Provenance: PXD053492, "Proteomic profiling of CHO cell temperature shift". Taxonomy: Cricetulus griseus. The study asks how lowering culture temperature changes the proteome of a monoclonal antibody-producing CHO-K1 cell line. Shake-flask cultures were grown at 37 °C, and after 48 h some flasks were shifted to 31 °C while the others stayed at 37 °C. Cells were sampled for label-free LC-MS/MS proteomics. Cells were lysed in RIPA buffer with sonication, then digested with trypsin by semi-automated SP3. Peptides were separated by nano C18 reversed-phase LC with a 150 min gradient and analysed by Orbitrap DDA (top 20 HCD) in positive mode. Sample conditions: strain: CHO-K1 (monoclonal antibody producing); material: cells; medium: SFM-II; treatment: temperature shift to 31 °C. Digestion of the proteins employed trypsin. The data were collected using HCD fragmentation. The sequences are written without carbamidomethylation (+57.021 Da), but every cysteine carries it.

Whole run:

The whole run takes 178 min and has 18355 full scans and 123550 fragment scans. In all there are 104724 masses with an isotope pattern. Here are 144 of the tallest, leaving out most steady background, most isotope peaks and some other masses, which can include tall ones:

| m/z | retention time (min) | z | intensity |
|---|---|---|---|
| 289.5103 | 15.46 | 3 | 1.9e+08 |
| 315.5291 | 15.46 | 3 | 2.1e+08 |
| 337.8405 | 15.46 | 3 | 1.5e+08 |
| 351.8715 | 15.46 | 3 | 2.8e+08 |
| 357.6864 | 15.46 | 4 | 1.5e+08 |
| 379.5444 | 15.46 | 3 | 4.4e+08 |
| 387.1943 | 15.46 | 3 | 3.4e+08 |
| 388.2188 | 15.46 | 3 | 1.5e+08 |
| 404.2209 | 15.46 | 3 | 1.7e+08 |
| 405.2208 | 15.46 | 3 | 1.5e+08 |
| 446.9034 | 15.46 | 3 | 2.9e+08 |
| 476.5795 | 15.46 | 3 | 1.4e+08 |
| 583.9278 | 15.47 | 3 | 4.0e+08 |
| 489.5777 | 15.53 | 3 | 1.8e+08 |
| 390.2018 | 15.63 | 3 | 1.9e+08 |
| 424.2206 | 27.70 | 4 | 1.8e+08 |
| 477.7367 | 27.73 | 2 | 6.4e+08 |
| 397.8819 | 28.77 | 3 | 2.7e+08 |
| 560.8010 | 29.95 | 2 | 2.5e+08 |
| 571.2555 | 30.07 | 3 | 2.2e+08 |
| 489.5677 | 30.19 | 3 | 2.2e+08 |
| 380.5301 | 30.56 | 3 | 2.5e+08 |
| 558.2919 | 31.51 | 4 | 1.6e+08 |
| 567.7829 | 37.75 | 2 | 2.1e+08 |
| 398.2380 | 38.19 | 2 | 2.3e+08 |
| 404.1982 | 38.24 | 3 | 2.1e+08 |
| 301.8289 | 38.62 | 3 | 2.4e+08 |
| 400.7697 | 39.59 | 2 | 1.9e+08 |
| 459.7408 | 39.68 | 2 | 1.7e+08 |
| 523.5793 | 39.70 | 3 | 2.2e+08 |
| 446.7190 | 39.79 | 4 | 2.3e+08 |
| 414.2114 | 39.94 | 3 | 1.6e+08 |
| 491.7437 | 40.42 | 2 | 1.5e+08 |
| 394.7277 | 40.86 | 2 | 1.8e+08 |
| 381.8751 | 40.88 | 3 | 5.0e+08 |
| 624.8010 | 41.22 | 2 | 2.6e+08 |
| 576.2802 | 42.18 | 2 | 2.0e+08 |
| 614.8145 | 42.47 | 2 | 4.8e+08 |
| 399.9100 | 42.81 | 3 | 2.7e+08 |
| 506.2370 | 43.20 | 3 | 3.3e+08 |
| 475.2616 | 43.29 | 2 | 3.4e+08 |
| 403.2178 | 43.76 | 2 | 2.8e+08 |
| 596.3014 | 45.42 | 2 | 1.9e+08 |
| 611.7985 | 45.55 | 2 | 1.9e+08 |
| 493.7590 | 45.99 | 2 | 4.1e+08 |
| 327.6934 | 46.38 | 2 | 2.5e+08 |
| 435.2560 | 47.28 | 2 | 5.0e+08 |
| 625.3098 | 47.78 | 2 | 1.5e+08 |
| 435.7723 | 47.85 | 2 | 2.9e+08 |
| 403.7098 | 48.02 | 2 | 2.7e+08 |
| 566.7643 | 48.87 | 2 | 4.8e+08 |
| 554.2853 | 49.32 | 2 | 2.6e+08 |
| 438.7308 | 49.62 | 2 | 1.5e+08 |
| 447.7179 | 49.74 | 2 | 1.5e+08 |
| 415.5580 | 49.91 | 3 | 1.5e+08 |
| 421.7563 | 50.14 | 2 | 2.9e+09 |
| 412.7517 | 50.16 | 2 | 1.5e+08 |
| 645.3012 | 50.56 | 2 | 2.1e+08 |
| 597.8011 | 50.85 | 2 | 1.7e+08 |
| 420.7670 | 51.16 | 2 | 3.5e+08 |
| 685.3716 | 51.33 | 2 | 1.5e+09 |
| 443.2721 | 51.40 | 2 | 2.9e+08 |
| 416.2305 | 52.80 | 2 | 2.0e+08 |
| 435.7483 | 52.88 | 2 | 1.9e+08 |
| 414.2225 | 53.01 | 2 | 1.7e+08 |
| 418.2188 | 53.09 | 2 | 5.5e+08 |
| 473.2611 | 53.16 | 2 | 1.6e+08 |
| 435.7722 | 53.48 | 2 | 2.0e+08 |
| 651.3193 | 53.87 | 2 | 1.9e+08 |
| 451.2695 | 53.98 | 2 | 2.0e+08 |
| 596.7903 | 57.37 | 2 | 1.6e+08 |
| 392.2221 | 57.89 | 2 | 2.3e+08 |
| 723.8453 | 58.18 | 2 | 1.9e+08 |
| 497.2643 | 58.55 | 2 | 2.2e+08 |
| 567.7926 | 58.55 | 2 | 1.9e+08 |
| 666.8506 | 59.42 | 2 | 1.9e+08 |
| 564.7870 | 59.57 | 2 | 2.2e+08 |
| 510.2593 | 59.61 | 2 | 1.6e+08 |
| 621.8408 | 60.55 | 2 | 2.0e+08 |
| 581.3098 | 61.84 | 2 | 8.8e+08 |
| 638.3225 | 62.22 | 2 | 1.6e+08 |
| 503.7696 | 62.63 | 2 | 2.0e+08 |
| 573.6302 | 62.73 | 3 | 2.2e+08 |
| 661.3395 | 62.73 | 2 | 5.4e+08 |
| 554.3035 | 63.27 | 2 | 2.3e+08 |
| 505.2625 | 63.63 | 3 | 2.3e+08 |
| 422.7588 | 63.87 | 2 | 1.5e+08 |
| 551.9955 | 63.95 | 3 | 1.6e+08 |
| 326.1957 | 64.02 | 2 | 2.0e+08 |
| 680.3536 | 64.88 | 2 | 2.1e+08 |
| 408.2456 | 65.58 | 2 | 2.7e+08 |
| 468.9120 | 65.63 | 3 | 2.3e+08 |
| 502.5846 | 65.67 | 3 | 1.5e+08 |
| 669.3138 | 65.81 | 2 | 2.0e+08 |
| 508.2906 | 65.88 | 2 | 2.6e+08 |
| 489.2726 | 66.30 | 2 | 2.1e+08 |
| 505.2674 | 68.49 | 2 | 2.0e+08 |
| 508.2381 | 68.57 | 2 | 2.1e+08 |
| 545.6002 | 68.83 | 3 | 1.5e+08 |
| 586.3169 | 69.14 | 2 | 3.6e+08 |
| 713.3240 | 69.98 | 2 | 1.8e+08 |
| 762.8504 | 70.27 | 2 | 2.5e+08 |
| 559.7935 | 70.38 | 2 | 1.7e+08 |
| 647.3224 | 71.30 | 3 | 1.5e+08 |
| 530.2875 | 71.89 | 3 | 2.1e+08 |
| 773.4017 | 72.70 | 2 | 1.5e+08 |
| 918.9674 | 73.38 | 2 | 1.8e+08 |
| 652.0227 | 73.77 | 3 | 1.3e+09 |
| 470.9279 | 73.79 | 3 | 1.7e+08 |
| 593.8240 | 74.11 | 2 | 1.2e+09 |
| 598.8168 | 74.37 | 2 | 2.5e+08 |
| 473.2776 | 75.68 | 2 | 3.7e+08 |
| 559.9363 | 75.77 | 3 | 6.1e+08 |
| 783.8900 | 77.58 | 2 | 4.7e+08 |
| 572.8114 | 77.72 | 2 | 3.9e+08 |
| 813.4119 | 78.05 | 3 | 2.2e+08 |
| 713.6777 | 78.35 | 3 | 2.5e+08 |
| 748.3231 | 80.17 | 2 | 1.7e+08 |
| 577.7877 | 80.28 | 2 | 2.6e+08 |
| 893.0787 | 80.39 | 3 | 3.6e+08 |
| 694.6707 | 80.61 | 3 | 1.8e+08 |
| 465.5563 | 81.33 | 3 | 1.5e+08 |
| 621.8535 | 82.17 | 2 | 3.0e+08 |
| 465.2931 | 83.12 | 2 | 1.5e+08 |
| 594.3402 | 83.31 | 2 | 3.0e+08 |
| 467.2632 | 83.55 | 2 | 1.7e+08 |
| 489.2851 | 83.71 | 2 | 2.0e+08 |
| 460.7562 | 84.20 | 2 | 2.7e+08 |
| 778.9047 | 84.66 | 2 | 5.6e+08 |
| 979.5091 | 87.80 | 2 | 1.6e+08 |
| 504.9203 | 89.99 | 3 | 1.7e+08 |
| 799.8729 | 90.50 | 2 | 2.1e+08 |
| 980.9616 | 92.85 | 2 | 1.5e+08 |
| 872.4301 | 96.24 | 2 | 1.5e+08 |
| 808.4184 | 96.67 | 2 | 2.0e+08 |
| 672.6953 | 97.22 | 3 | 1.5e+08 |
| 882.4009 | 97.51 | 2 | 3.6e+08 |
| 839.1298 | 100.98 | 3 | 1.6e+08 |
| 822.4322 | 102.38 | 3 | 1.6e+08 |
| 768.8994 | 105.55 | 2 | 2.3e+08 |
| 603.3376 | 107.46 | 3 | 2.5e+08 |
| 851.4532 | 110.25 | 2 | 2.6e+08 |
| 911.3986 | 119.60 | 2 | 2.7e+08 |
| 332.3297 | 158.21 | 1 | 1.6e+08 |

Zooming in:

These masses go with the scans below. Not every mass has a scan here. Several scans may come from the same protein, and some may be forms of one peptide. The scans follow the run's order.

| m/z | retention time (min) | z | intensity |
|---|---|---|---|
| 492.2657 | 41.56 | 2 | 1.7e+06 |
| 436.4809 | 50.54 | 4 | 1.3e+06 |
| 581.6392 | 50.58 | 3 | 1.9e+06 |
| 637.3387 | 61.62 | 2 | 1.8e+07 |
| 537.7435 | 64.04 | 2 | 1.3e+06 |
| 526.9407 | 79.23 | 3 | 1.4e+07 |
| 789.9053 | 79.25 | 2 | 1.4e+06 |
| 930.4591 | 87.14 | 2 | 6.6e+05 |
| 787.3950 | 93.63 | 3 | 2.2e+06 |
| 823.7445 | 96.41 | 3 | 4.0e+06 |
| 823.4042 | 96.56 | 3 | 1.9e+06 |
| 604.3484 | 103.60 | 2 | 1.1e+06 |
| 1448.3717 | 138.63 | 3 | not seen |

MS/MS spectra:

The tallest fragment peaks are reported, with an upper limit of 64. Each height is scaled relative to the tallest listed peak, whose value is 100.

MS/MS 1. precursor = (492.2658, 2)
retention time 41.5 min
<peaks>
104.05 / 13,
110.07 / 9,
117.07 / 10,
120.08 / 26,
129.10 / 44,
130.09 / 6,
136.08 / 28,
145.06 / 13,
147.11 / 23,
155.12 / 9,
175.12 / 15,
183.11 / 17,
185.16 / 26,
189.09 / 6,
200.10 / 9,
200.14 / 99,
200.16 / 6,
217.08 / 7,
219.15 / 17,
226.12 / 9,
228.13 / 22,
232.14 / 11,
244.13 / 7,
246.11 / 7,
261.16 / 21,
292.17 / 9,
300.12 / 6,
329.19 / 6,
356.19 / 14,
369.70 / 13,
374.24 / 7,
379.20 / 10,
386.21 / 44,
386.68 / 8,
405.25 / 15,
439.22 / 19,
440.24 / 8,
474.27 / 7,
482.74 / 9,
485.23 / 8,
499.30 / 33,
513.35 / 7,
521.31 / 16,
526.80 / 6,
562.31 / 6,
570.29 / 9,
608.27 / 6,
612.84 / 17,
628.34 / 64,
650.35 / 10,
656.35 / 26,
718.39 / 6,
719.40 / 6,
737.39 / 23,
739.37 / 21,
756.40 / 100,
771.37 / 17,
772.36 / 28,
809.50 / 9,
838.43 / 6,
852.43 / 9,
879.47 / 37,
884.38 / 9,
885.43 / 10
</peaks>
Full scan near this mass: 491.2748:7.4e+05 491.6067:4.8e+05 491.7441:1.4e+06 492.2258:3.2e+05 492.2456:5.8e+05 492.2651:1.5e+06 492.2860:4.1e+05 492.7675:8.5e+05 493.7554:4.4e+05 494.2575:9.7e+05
Ion assignments: 175.12 = y1 +R | 329.19 = y3 +GP | 386.21 = y4 +G | 499.30 = y5 +I | 628.34 = y6 +E | 756.40 = y7 +Q | 228.13 = b2 +NL | 356.19 = b3 +Q | 485.23 = b4 +E | 739.37 = y7-NH3 | 369.70 = y7-H2O++ | 200.14 = a2
Likeliest peptide: NLQEIGGPR
Confidence in the match: 99%
Protein: Alpha-galactosidase (Gla, A0A8C2QMJ7)
Likely interfering peptide: SGTSEFLNK (2+), giving 145.06 = b2 | 147.11 = y1 | 246.11 = b3 | 261.16 = y2 | 374.24 = y3 | 521.31 = y4 | 650.35 = y5 | 838.43 = y7

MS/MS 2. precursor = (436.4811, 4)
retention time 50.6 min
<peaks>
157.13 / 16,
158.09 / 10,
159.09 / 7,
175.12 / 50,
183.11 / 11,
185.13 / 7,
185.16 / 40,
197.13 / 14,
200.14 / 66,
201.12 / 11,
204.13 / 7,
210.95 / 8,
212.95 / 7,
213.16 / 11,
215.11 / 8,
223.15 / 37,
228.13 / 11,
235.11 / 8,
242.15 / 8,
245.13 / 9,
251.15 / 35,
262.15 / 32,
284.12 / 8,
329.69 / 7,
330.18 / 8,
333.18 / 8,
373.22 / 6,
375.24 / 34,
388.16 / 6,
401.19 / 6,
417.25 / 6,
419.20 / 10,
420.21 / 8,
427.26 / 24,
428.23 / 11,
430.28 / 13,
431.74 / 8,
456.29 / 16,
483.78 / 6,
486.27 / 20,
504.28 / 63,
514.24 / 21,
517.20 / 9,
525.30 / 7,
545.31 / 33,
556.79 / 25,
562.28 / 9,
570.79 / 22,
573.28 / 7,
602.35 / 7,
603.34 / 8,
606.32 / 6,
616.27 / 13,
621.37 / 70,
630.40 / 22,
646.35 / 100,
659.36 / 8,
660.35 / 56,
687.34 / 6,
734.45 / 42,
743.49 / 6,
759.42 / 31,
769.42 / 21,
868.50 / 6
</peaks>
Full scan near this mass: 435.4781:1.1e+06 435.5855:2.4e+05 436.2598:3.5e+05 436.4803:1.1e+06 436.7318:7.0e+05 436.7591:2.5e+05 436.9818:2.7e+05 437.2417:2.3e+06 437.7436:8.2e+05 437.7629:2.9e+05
Ion assignments: 175.12 = y1 +R | 262.15 = y2 +S | 375.24 = y3 +I | 504.28 = y4 +E | 603.34 = y5 +V | 388.16 = b3 +YSH | 517.20 = b4 +E | 616.27 = b5 +V | 514.24 = b9++ | 570.79 = b10++ +I | 158.09 = y1-NH3 | 245.13 = y2-NH3 | 486.27 = y4-H2O | 562.28 = b10-NH3++ | 284.12 = int. PGE
Likeliest peptide: YSHEVKPGEIVEISR
Confidence in the match: 99%
Protein: Amidophosphoribosyltransferase (Ppat, A0A061IN58)

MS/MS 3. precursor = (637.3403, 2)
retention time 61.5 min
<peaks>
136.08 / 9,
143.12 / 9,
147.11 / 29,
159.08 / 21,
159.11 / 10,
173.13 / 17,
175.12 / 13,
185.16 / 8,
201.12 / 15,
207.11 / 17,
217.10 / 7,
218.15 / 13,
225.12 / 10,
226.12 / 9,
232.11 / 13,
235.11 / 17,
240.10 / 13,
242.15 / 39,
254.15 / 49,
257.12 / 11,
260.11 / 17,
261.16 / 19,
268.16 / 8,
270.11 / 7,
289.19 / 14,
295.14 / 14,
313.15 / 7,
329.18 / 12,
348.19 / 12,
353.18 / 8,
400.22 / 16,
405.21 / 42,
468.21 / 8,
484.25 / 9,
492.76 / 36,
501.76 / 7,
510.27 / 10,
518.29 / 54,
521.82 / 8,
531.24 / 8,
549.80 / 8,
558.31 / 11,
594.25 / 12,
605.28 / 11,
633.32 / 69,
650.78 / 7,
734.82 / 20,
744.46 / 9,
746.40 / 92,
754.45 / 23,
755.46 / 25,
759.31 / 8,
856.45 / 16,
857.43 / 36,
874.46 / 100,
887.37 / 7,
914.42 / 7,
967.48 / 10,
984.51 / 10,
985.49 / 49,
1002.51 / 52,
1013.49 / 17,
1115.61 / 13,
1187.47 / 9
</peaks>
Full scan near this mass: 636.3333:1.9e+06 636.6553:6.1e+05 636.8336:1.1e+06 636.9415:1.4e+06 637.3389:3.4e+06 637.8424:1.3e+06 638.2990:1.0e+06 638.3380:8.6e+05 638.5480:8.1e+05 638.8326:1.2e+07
Ion assignments: 147.11 = y1 +K | 261.16 = y2 +N | 348.19 = y3 +S | 405.21 = y4 +G | 518.29 = y5 +L | 633.32 = y6 +D | 746.40 = y7 +L | 874.46 = y8 +Q | 1002.51 = y9 +Q | 501.76 = y9++ | 1115.61 = y10 +L | 558.31 = y10++ | 159.08 = b2 +AS | 400.22 = b4 +LQ | 856.45 = y8-H2O | 857.43 = y8-NH3 | 984.51 = y9-H2O | 985.49 = y9-NH3 | 492.76 = y9-H2O++ | 254.15 = b3-H2O | 510.27 = b5-H2O | 173.13 = int. SL-CO | 201.12 = int. SL | 242.15 = int. LQ | 257.12 = int. QQ | 329.18 = int. SLQ
Likeliest peptide: ASLQQLDLGSNK
Confidence in the match: 99%
Protein: Ribonuclease inhibitor (Rnh1, A0A061IDQ0)

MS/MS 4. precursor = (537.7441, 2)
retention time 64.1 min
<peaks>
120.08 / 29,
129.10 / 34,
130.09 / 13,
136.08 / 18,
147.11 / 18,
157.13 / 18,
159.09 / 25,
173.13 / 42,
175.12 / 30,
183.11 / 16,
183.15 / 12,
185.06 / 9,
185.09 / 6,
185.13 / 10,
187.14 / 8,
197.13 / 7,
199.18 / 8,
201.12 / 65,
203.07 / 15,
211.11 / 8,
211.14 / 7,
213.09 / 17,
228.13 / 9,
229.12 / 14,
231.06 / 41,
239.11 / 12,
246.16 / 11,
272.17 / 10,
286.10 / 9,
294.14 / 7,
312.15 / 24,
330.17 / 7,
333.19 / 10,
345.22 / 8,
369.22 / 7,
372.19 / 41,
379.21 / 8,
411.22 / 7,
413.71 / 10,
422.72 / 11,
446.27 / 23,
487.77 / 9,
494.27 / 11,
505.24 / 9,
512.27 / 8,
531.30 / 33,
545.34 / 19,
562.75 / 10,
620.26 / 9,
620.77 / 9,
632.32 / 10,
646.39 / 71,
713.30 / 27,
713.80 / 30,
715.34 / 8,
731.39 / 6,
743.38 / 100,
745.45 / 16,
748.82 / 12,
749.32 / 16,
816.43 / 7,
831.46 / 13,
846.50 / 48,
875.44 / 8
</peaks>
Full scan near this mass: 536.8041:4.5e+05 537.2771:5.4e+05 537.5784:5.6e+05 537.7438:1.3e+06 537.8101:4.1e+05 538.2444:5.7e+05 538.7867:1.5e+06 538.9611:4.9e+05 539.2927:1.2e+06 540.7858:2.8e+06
Ion assignments: 175.12 = y1 +R | 246.16 = y2 +A | 345.22 = y3 +V | 531.30 = y4 +W | 743.38 = y6 +PD | 372.19 = y6++ | 422.72 = y7++ +T | 231.06 = b2 +DD | 413.71 = y7-H2O++ | 203.07 = a2 | 159.09 = imm(W)
Likeliest peptide: DDTPDWVAR
Confidence in the match: 99%
Protein: Amidophosphoribosyltransferase (Ppat, A0A061IN58)

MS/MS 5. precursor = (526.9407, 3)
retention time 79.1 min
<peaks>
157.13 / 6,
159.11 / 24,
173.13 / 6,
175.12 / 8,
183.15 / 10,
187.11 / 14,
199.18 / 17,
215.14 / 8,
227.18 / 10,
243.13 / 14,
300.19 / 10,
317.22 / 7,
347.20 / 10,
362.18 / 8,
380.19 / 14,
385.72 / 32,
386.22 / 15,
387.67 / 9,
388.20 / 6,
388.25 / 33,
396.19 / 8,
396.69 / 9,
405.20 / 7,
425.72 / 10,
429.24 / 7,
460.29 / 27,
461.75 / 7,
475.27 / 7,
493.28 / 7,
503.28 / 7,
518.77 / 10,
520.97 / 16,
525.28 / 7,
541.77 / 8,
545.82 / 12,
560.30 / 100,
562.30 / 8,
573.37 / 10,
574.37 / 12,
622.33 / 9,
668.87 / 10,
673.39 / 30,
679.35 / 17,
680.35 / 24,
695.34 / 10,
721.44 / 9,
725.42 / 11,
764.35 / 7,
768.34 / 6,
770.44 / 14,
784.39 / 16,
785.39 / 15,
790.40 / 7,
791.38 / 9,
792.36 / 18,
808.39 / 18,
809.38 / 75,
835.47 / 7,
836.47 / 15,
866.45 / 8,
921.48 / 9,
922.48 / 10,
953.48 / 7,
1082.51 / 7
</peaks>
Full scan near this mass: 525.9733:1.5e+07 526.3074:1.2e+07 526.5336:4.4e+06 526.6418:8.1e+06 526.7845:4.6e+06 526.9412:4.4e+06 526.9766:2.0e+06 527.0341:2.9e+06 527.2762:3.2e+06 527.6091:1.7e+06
Ion assignments: 317.22 = y3 +GLK | 159.11 = y3++ | 388.25 = y4 +A | 503.28 = y5 +D | 560.30 = y6 +G | 673.39 = y7 +L | 770.44 = y8 +P | 385.72 = y8++ | 243.13 = b2 +EL | 380.19 = b3 +H | 493.28 = b4 +L | 695.34 = b6 +SD | 809.38 = b7 +N | 405.20 = b7++ | 300.19 = y3-NH3 | 362.18 = b3-H2O | 475.27 = b4-H2O | 562.30 = b5-H2O | 791.38 = b7-H2O | 792.36 = b7-NH3 | 396.19 = b7-H2O++ | 396.69 = b7-NH3++ | 215.14 = a2
Likeliest peptide: ELHLSDNPLGDAGLK
Confidence in the match: 99%
Protein: Ribonuclease inhibitor (Rnh1, A0A061IDQ0)
Likely interfering peptide: NSDRTPLVSVLLEGPPHSGK (4+), giving 525.28 = y5 | 622.33 = y6 | 679.35 = y7 | 784.39 = b7 | 808.39 = y8 | 921.48 = y9

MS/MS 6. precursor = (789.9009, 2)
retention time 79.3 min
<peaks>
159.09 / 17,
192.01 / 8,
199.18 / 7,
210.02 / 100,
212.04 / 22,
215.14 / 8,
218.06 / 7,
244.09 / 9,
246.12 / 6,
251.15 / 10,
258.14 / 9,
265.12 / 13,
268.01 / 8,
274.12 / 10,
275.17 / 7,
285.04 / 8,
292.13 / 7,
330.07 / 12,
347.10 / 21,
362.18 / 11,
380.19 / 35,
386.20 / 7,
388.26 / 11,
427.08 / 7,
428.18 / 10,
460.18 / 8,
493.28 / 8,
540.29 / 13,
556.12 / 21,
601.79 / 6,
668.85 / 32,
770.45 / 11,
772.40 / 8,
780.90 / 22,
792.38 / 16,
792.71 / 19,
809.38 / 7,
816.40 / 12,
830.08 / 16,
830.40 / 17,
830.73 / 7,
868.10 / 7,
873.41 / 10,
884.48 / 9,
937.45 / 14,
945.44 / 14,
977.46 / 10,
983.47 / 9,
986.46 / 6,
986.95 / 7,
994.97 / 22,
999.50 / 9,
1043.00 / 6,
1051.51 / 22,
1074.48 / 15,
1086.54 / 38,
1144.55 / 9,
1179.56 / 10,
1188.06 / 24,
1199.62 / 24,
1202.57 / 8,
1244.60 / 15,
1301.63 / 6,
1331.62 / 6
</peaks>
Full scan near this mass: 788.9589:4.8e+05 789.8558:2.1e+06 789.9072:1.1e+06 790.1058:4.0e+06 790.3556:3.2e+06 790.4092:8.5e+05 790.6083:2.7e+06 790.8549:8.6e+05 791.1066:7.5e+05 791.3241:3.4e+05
The same neutral mass as scan 5, at another charge and at about the same time. Shared peaks include scan 5's b3, b4, b7 and y4.
Ion assignments: 388.26 = y4 | 884.48 = y9 | 999.50 = y10 +D | 1086.54 = y11 +S | 1199.62 = y12 +L | 668.85 = y13++ +H | 380.19 = b3 +ELH | 493.28 = b4 +L | 809.38 = b7 +SDN | 362.18 = b3-H2O | 215.14 = a2 | 780.90 = prec-H2O++ | 244.09 = int. GDA
Likeliest peptide: ELHLSDNPLGDAGLK
Confidence in the match: 90%
Protein: Ribonuclease inhibitor (Rnh1, A0A061IDQ0)

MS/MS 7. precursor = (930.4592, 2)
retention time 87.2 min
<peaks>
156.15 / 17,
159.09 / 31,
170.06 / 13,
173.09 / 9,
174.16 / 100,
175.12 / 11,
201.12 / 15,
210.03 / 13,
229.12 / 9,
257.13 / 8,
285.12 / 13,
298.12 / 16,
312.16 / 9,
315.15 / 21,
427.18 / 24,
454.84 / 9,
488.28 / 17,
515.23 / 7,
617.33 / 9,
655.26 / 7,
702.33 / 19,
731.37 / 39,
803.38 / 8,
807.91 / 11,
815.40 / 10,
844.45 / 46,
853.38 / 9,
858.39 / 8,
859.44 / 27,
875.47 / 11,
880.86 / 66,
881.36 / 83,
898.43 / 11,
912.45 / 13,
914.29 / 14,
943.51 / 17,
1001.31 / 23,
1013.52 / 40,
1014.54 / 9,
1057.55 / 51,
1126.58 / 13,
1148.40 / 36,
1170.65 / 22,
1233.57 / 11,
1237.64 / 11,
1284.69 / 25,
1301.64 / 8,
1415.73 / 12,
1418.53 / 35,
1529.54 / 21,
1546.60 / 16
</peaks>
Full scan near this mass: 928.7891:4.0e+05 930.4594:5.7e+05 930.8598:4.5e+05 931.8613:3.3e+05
Ion assignments: 488.28 = y5 | 617.33 = y6 +E | 731.37 = y7 +N | 844.45 = y8 +I | 943.51 = y9 +V | 1057.55 = y10 +N | 1170.65 = y11 +L | 1284.69 = y12 +N | 1415.73 = y13 +M | 229.12 = b2 +EV | 312.16 = b3-H2O | 427.18 = b4-H2O | 201.12 = a2
Likeliest peptide: EVTDMNLNVINEGGINK
Confidence in the match: 99%
Protein: Niban apoptosis regulator 2 (Niban2, A0A8C2M9G1)

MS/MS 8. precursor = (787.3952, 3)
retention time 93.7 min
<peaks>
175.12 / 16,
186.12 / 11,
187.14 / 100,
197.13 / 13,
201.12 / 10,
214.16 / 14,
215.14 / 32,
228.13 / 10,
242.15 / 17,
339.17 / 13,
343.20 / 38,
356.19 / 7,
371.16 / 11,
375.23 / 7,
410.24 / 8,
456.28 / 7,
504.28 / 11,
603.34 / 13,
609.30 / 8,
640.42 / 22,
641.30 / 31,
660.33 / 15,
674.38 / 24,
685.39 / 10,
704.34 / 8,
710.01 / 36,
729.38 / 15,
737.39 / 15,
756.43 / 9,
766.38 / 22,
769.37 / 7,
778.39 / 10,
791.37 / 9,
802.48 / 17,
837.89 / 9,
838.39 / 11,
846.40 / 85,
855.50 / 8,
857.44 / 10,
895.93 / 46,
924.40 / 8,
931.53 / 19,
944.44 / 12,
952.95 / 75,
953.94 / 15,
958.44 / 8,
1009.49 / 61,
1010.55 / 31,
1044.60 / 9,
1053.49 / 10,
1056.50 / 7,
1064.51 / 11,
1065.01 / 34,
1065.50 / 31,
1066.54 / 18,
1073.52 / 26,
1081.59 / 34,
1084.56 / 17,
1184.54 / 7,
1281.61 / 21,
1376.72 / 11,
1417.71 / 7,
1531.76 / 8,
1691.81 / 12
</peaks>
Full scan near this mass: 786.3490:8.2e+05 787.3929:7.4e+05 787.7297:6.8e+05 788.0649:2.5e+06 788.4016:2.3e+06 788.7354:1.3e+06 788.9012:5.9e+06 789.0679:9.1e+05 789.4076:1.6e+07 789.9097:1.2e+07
Ion assignments: 175.12 = y1 +R | 375.23 = y3 +TV | 504.28 = y4 +E | 603.34 = y5 +V | 674.38 = y6 +A | 802.48 = y7 +K | 931.53 = y8 +E | 1044.60 = y9 +I | 1417.71 = y12 +DEE | 1531.76 = y13 +N | 766.38 = y13++ | 1691.81 = y14 +C | 846.40 = y14++ | 895.93 = y15++ +V | 952.95 = y16++ +N | 1009.49 = y17++ +L | 1073.52 = y18++ +Q | 215.14 = b2 +TI | 343.20 = b3 +Q | 456.28 = b4 +L | 837.89 = y14-NH3++ | 944.44 = y16-NH3++ | 1064.51 = y18-H2O++ | 1065.01 = y18-NH3++ | 197.13 = b2-H2O | 187.14 = a2 | 201.12 = int. TV | 214.16 = int. IQ-CO | 228.13 = int. LN | 242.15 = int. IQ | 356.19 = int. QLN | 838.39 = y14-NH3++ isotope
Likeliest peptide: TIQLNVCNDEEIEKAVETVR
Confidence in the match: 99%
Protein: D-beta-hydroxybutyrate dehydrogenase, mitochondrial (Bdh1, G3GSJ7)
Likely interfering peptide: RVIISAPSADAPMFVM[Oxidation]GVNQDK (3+), giving 640.42 = b6 | 660.33 = y6 | 1081.59 = b11 | 1184.54 = y10

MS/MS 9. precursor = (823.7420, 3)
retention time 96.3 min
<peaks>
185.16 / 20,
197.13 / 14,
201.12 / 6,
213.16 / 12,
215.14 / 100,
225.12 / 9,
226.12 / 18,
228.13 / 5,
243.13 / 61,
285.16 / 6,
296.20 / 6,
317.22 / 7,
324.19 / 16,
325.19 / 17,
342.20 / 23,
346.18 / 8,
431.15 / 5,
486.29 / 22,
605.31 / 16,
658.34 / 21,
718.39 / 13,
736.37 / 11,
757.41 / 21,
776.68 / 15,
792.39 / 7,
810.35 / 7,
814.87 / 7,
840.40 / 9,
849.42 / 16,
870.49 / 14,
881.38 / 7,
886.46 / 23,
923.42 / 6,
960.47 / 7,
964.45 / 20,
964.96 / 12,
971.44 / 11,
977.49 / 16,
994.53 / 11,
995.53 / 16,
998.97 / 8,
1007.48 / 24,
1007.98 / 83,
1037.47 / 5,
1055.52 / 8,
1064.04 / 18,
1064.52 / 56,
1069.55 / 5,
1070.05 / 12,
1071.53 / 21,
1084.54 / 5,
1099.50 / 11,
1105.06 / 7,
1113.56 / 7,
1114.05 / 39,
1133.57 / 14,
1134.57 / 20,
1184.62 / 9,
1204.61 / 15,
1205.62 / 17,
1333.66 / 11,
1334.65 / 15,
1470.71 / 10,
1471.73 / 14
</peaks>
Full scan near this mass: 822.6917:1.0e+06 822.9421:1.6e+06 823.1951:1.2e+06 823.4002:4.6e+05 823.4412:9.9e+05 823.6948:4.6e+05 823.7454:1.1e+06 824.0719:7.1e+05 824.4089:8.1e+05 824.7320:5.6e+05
Ion assignments: 317.22 = y3 +GLK | 605.31 = y5 +CQ | 718.39 = y6 +L | 849.42 = y7 +M | 977.49 = y8 +Q | 1133.57 = y10 +GV | 1204.61 = y11 +A | 1333.66 = y12 +E | 1470.71 = y13 +H | 964.45 = y17++ | 1007.98 = y18++ +S | 1064.52 = y19++ +L | 1114.05 = y20++ +V | 243.13 = b2 +EI | 342.20 = b3 +V | 960.47 = y8-NH3 | 998.97 = y18-H2O++ | 1055.52 = y19-H2O++ | 1105.06 = y20-H2O++ | 225.12 = b2-H2O | 324.19 = b3-H2O | 215.14 = a2 | 185.16 = int. IV-CO | 201.12 = int. LS | 213.16 = int. IV | 228.13 = int. VQ | 285.16 = int. GVQ | 1134.57 = y10 isotope | 1205.62 = y11 isotope | 1334.65 = y12 isotope | 1471.73 = y13 isotope
Likeliest peptide: EIVLSN[Deamidated]NDLHEAGVQMLCQGLK
Confidence in the match: 50%
Alternatives: EIVLSNN[Deamidated]DLHEAGVQMLCQGLK (prob. 45%)
Protein: Ribonuclease inhibitor (Rnh1, A0A061IDQ0)

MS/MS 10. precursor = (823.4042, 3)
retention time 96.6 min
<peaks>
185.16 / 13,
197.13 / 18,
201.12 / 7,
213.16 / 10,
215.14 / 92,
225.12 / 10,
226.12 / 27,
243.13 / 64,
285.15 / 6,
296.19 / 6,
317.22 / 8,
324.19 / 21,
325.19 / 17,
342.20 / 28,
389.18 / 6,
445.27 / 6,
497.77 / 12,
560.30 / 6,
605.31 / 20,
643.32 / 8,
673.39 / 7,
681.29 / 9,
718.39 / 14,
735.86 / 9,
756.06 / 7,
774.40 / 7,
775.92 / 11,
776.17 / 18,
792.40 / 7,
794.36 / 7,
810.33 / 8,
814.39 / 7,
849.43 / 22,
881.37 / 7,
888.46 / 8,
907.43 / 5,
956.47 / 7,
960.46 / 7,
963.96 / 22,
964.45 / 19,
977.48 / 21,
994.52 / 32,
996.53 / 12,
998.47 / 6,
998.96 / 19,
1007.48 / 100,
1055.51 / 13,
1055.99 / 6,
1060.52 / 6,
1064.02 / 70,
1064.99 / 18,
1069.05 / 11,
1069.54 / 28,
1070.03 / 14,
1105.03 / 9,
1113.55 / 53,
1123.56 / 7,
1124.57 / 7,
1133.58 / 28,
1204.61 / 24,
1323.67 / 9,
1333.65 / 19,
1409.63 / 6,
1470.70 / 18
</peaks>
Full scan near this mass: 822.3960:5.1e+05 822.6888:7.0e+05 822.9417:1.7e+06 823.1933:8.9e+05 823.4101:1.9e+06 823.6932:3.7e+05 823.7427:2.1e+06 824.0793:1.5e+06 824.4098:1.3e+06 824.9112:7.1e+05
Ion assignments: 317.22 = y3 +GLK | 445.27 = y4 +Q | 605.31 = y5 +C | 718.39 = y6 +L | 849.43 = y7 +M | 977.48 = y8 +Q | 1133.58 = y10 +GV | 1204.61 = y11 +A | 1333.65 = y12 +E | 1470.70 = y13 +H | 735.86 = y13++ | 792.40 = y14++ +L | 963.96 = y17++ +NND | 1007.48 = y18++ +S | 1064.02 = y19++ +L | 1113.55 = y20++ +V | 243.13 = b2 +EI | 342.20 = b3 +V | 1105.03 = b20++ | 960.46 = y8-NH3 | 998.47 = y18-H2O++ | 998.96 = y18-NH3++ | 1055.51 = y19-NH3++ | 225.12 = b2-H2O | 324.19 = b3-H2O | 215.14 = a2 | 185.16 = int. IV-CO | 201.12 = int. LS | 213.16 = int. IV | 285.15 = int. GVQ
Likeliest peptide: EIVLSNNDLHEAGVQMLCQGLK
Confidence in the match: 90%
Protein: Ribonuclease inhibitor (Rnh1, A0A061IDQ0)

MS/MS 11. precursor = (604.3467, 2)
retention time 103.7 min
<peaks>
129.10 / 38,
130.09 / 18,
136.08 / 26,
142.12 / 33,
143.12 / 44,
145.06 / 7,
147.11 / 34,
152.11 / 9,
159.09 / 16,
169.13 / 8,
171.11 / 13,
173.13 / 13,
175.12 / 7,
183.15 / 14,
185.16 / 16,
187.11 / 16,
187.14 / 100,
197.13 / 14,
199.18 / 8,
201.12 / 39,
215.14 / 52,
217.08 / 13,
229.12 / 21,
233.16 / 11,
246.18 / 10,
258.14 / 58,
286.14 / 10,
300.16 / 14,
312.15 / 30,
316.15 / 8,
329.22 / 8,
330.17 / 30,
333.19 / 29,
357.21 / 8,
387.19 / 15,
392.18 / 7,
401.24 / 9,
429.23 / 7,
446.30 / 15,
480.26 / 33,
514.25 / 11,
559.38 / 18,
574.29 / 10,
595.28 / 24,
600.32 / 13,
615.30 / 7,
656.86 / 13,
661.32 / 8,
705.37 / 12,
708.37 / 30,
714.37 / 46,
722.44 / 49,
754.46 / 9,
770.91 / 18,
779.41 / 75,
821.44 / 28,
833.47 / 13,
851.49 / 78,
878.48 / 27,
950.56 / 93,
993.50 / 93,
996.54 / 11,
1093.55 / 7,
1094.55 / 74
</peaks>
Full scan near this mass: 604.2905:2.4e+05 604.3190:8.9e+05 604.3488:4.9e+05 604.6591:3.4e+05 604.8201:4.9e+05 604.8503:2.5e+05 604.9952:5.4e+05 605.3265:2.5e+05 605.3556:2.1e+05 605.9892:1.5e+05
Ion assignments: 147.11 = y1 +K | 246.18 = y2 +V | 446.30 = y4 +SL | 559.38 = y5 +L | 722.44 = y6 +Y | 851.49 = y7 +E | 950.56 = y8 +V | 145.06 = b2 +SG | 258.14 = b3 +I | 357.21 = b4 +V | 129.10 = y1-H2O | 130.09 = y1-NH3 | 833.47 = y7-H2O | 329.22 = a4 | 392.18 = int. VEY | 136.08 = imm(Y)
Likeliest peptide: SGIVEYLSLVK
Confidence in the match: 99%
Protein: DNA primase (Prim1, G3HRM7)
Likely interfering peptide: ITDVALDFWK (2+), giving 215.14 = b2 | 330.17 = b3 | 333.19 = y2 | 429.23 = b4 | 480.26 = y3 | 708.37 = y5 | 779.41 = y6 | 878.48 = y7 | 993.50 = y8 | 1094.55 = y9

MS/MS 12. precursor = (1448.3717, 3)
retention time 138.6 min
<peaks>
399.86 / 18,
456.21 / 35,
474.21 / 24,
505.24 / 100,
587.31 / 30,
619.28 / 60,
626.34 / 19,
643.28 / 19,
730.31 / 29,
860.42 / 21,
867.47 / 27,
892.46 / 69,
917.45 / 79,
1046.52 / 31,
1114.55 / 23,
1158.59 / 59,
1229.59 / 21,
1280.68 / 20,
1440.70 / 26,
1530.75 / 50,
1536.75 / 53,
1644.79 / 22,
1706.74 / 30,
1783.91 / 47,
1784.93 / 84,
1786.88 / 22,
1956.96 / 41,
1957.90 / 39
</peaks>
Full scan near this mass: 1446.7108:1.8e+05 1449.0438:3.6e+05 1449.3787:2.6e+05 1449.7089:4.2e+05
Ion assignments: 505.24 = y4 | 619.28 = y5 +N | 860.42 = y7 +LQ | 917.45 = y8 +G | 1158.59 = y10 +LQ | 1530.75 = y13 +CLV | 1783.91 = y16 +PGV | 892.46 = y16++ | 474.21 = b5 | 587.31 = b6 +I | 1114.55 = b11 | 730.31 = y6-NH3 | 456.21 = b5-H2O | 1440.70 = b14-NH3 | 1784.93 = y16 isotope
Likeliest peptide: DISSAIQSNPTLTELSLCTNELGDPGVCLVLQGLQNPTCK
Confidence in the match: 90%
Protein: Ribonuclease inhibitor (Rnh1, A0A061IDQ0)

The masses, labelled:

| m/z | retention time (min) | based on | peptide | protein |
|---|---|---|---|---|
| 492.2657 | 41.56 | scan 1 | NLQEIGGPR | Gla |
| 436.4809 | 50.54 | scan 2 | YSHEVKPGEIVEISR | Ppat |
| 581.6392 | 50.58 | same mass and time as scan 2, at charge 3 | YSHEVKPGEIVEISR | Ppat |
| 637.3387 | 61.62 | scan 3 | ASLQQLDLGSNK | Rnh1 |
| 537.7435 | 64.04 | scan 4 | DDTPDWVAR | Ppat |
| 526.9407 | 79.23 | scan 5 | ELHLSDNPLGDAGLK | Rnh1 |
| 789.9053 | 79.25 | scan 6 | ELHLSDNPLGDAGLK | Rnh1 |
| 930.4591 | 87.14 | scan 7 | EVTDMNLNVINEGGINK | Niban2 |
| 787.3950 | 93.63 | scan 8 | TIQLNVCNDEEIEKAVETVR | Bdh1 |
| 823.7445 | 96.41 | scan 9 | EIVLSN[Deamidated]NDLHEAGVQMLCQGLK (site uncertain) | Rnh1 |
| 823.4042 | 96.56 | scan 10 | EIVLSNNDLHEAGVQMLCQGLK | Rnh1 |
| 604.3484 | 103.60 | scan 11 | SGIVEYLSLVK | Prim1 |
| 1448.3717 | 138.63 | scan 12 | DISSAIQSNPTLTELSLCTNELGDPGVCLVLQGLQNPTCK | Rnh1 |

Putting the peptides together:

- Scans 2 and 4: 2 peptides of Amidophosphoribosyltransferase (Ppat, A0A061IN58). These scans cover residues 164-172 and 246-260 of its 517 residues.
- Scans 3, 5, 6, 9, 10 and 12: 4 peptides of Ribonuclease inhibitor (Rnh1, A0A061IDQ0). These scans cover residues 80-119, 150-164, 207-228 and 260-271 of its 494 residues.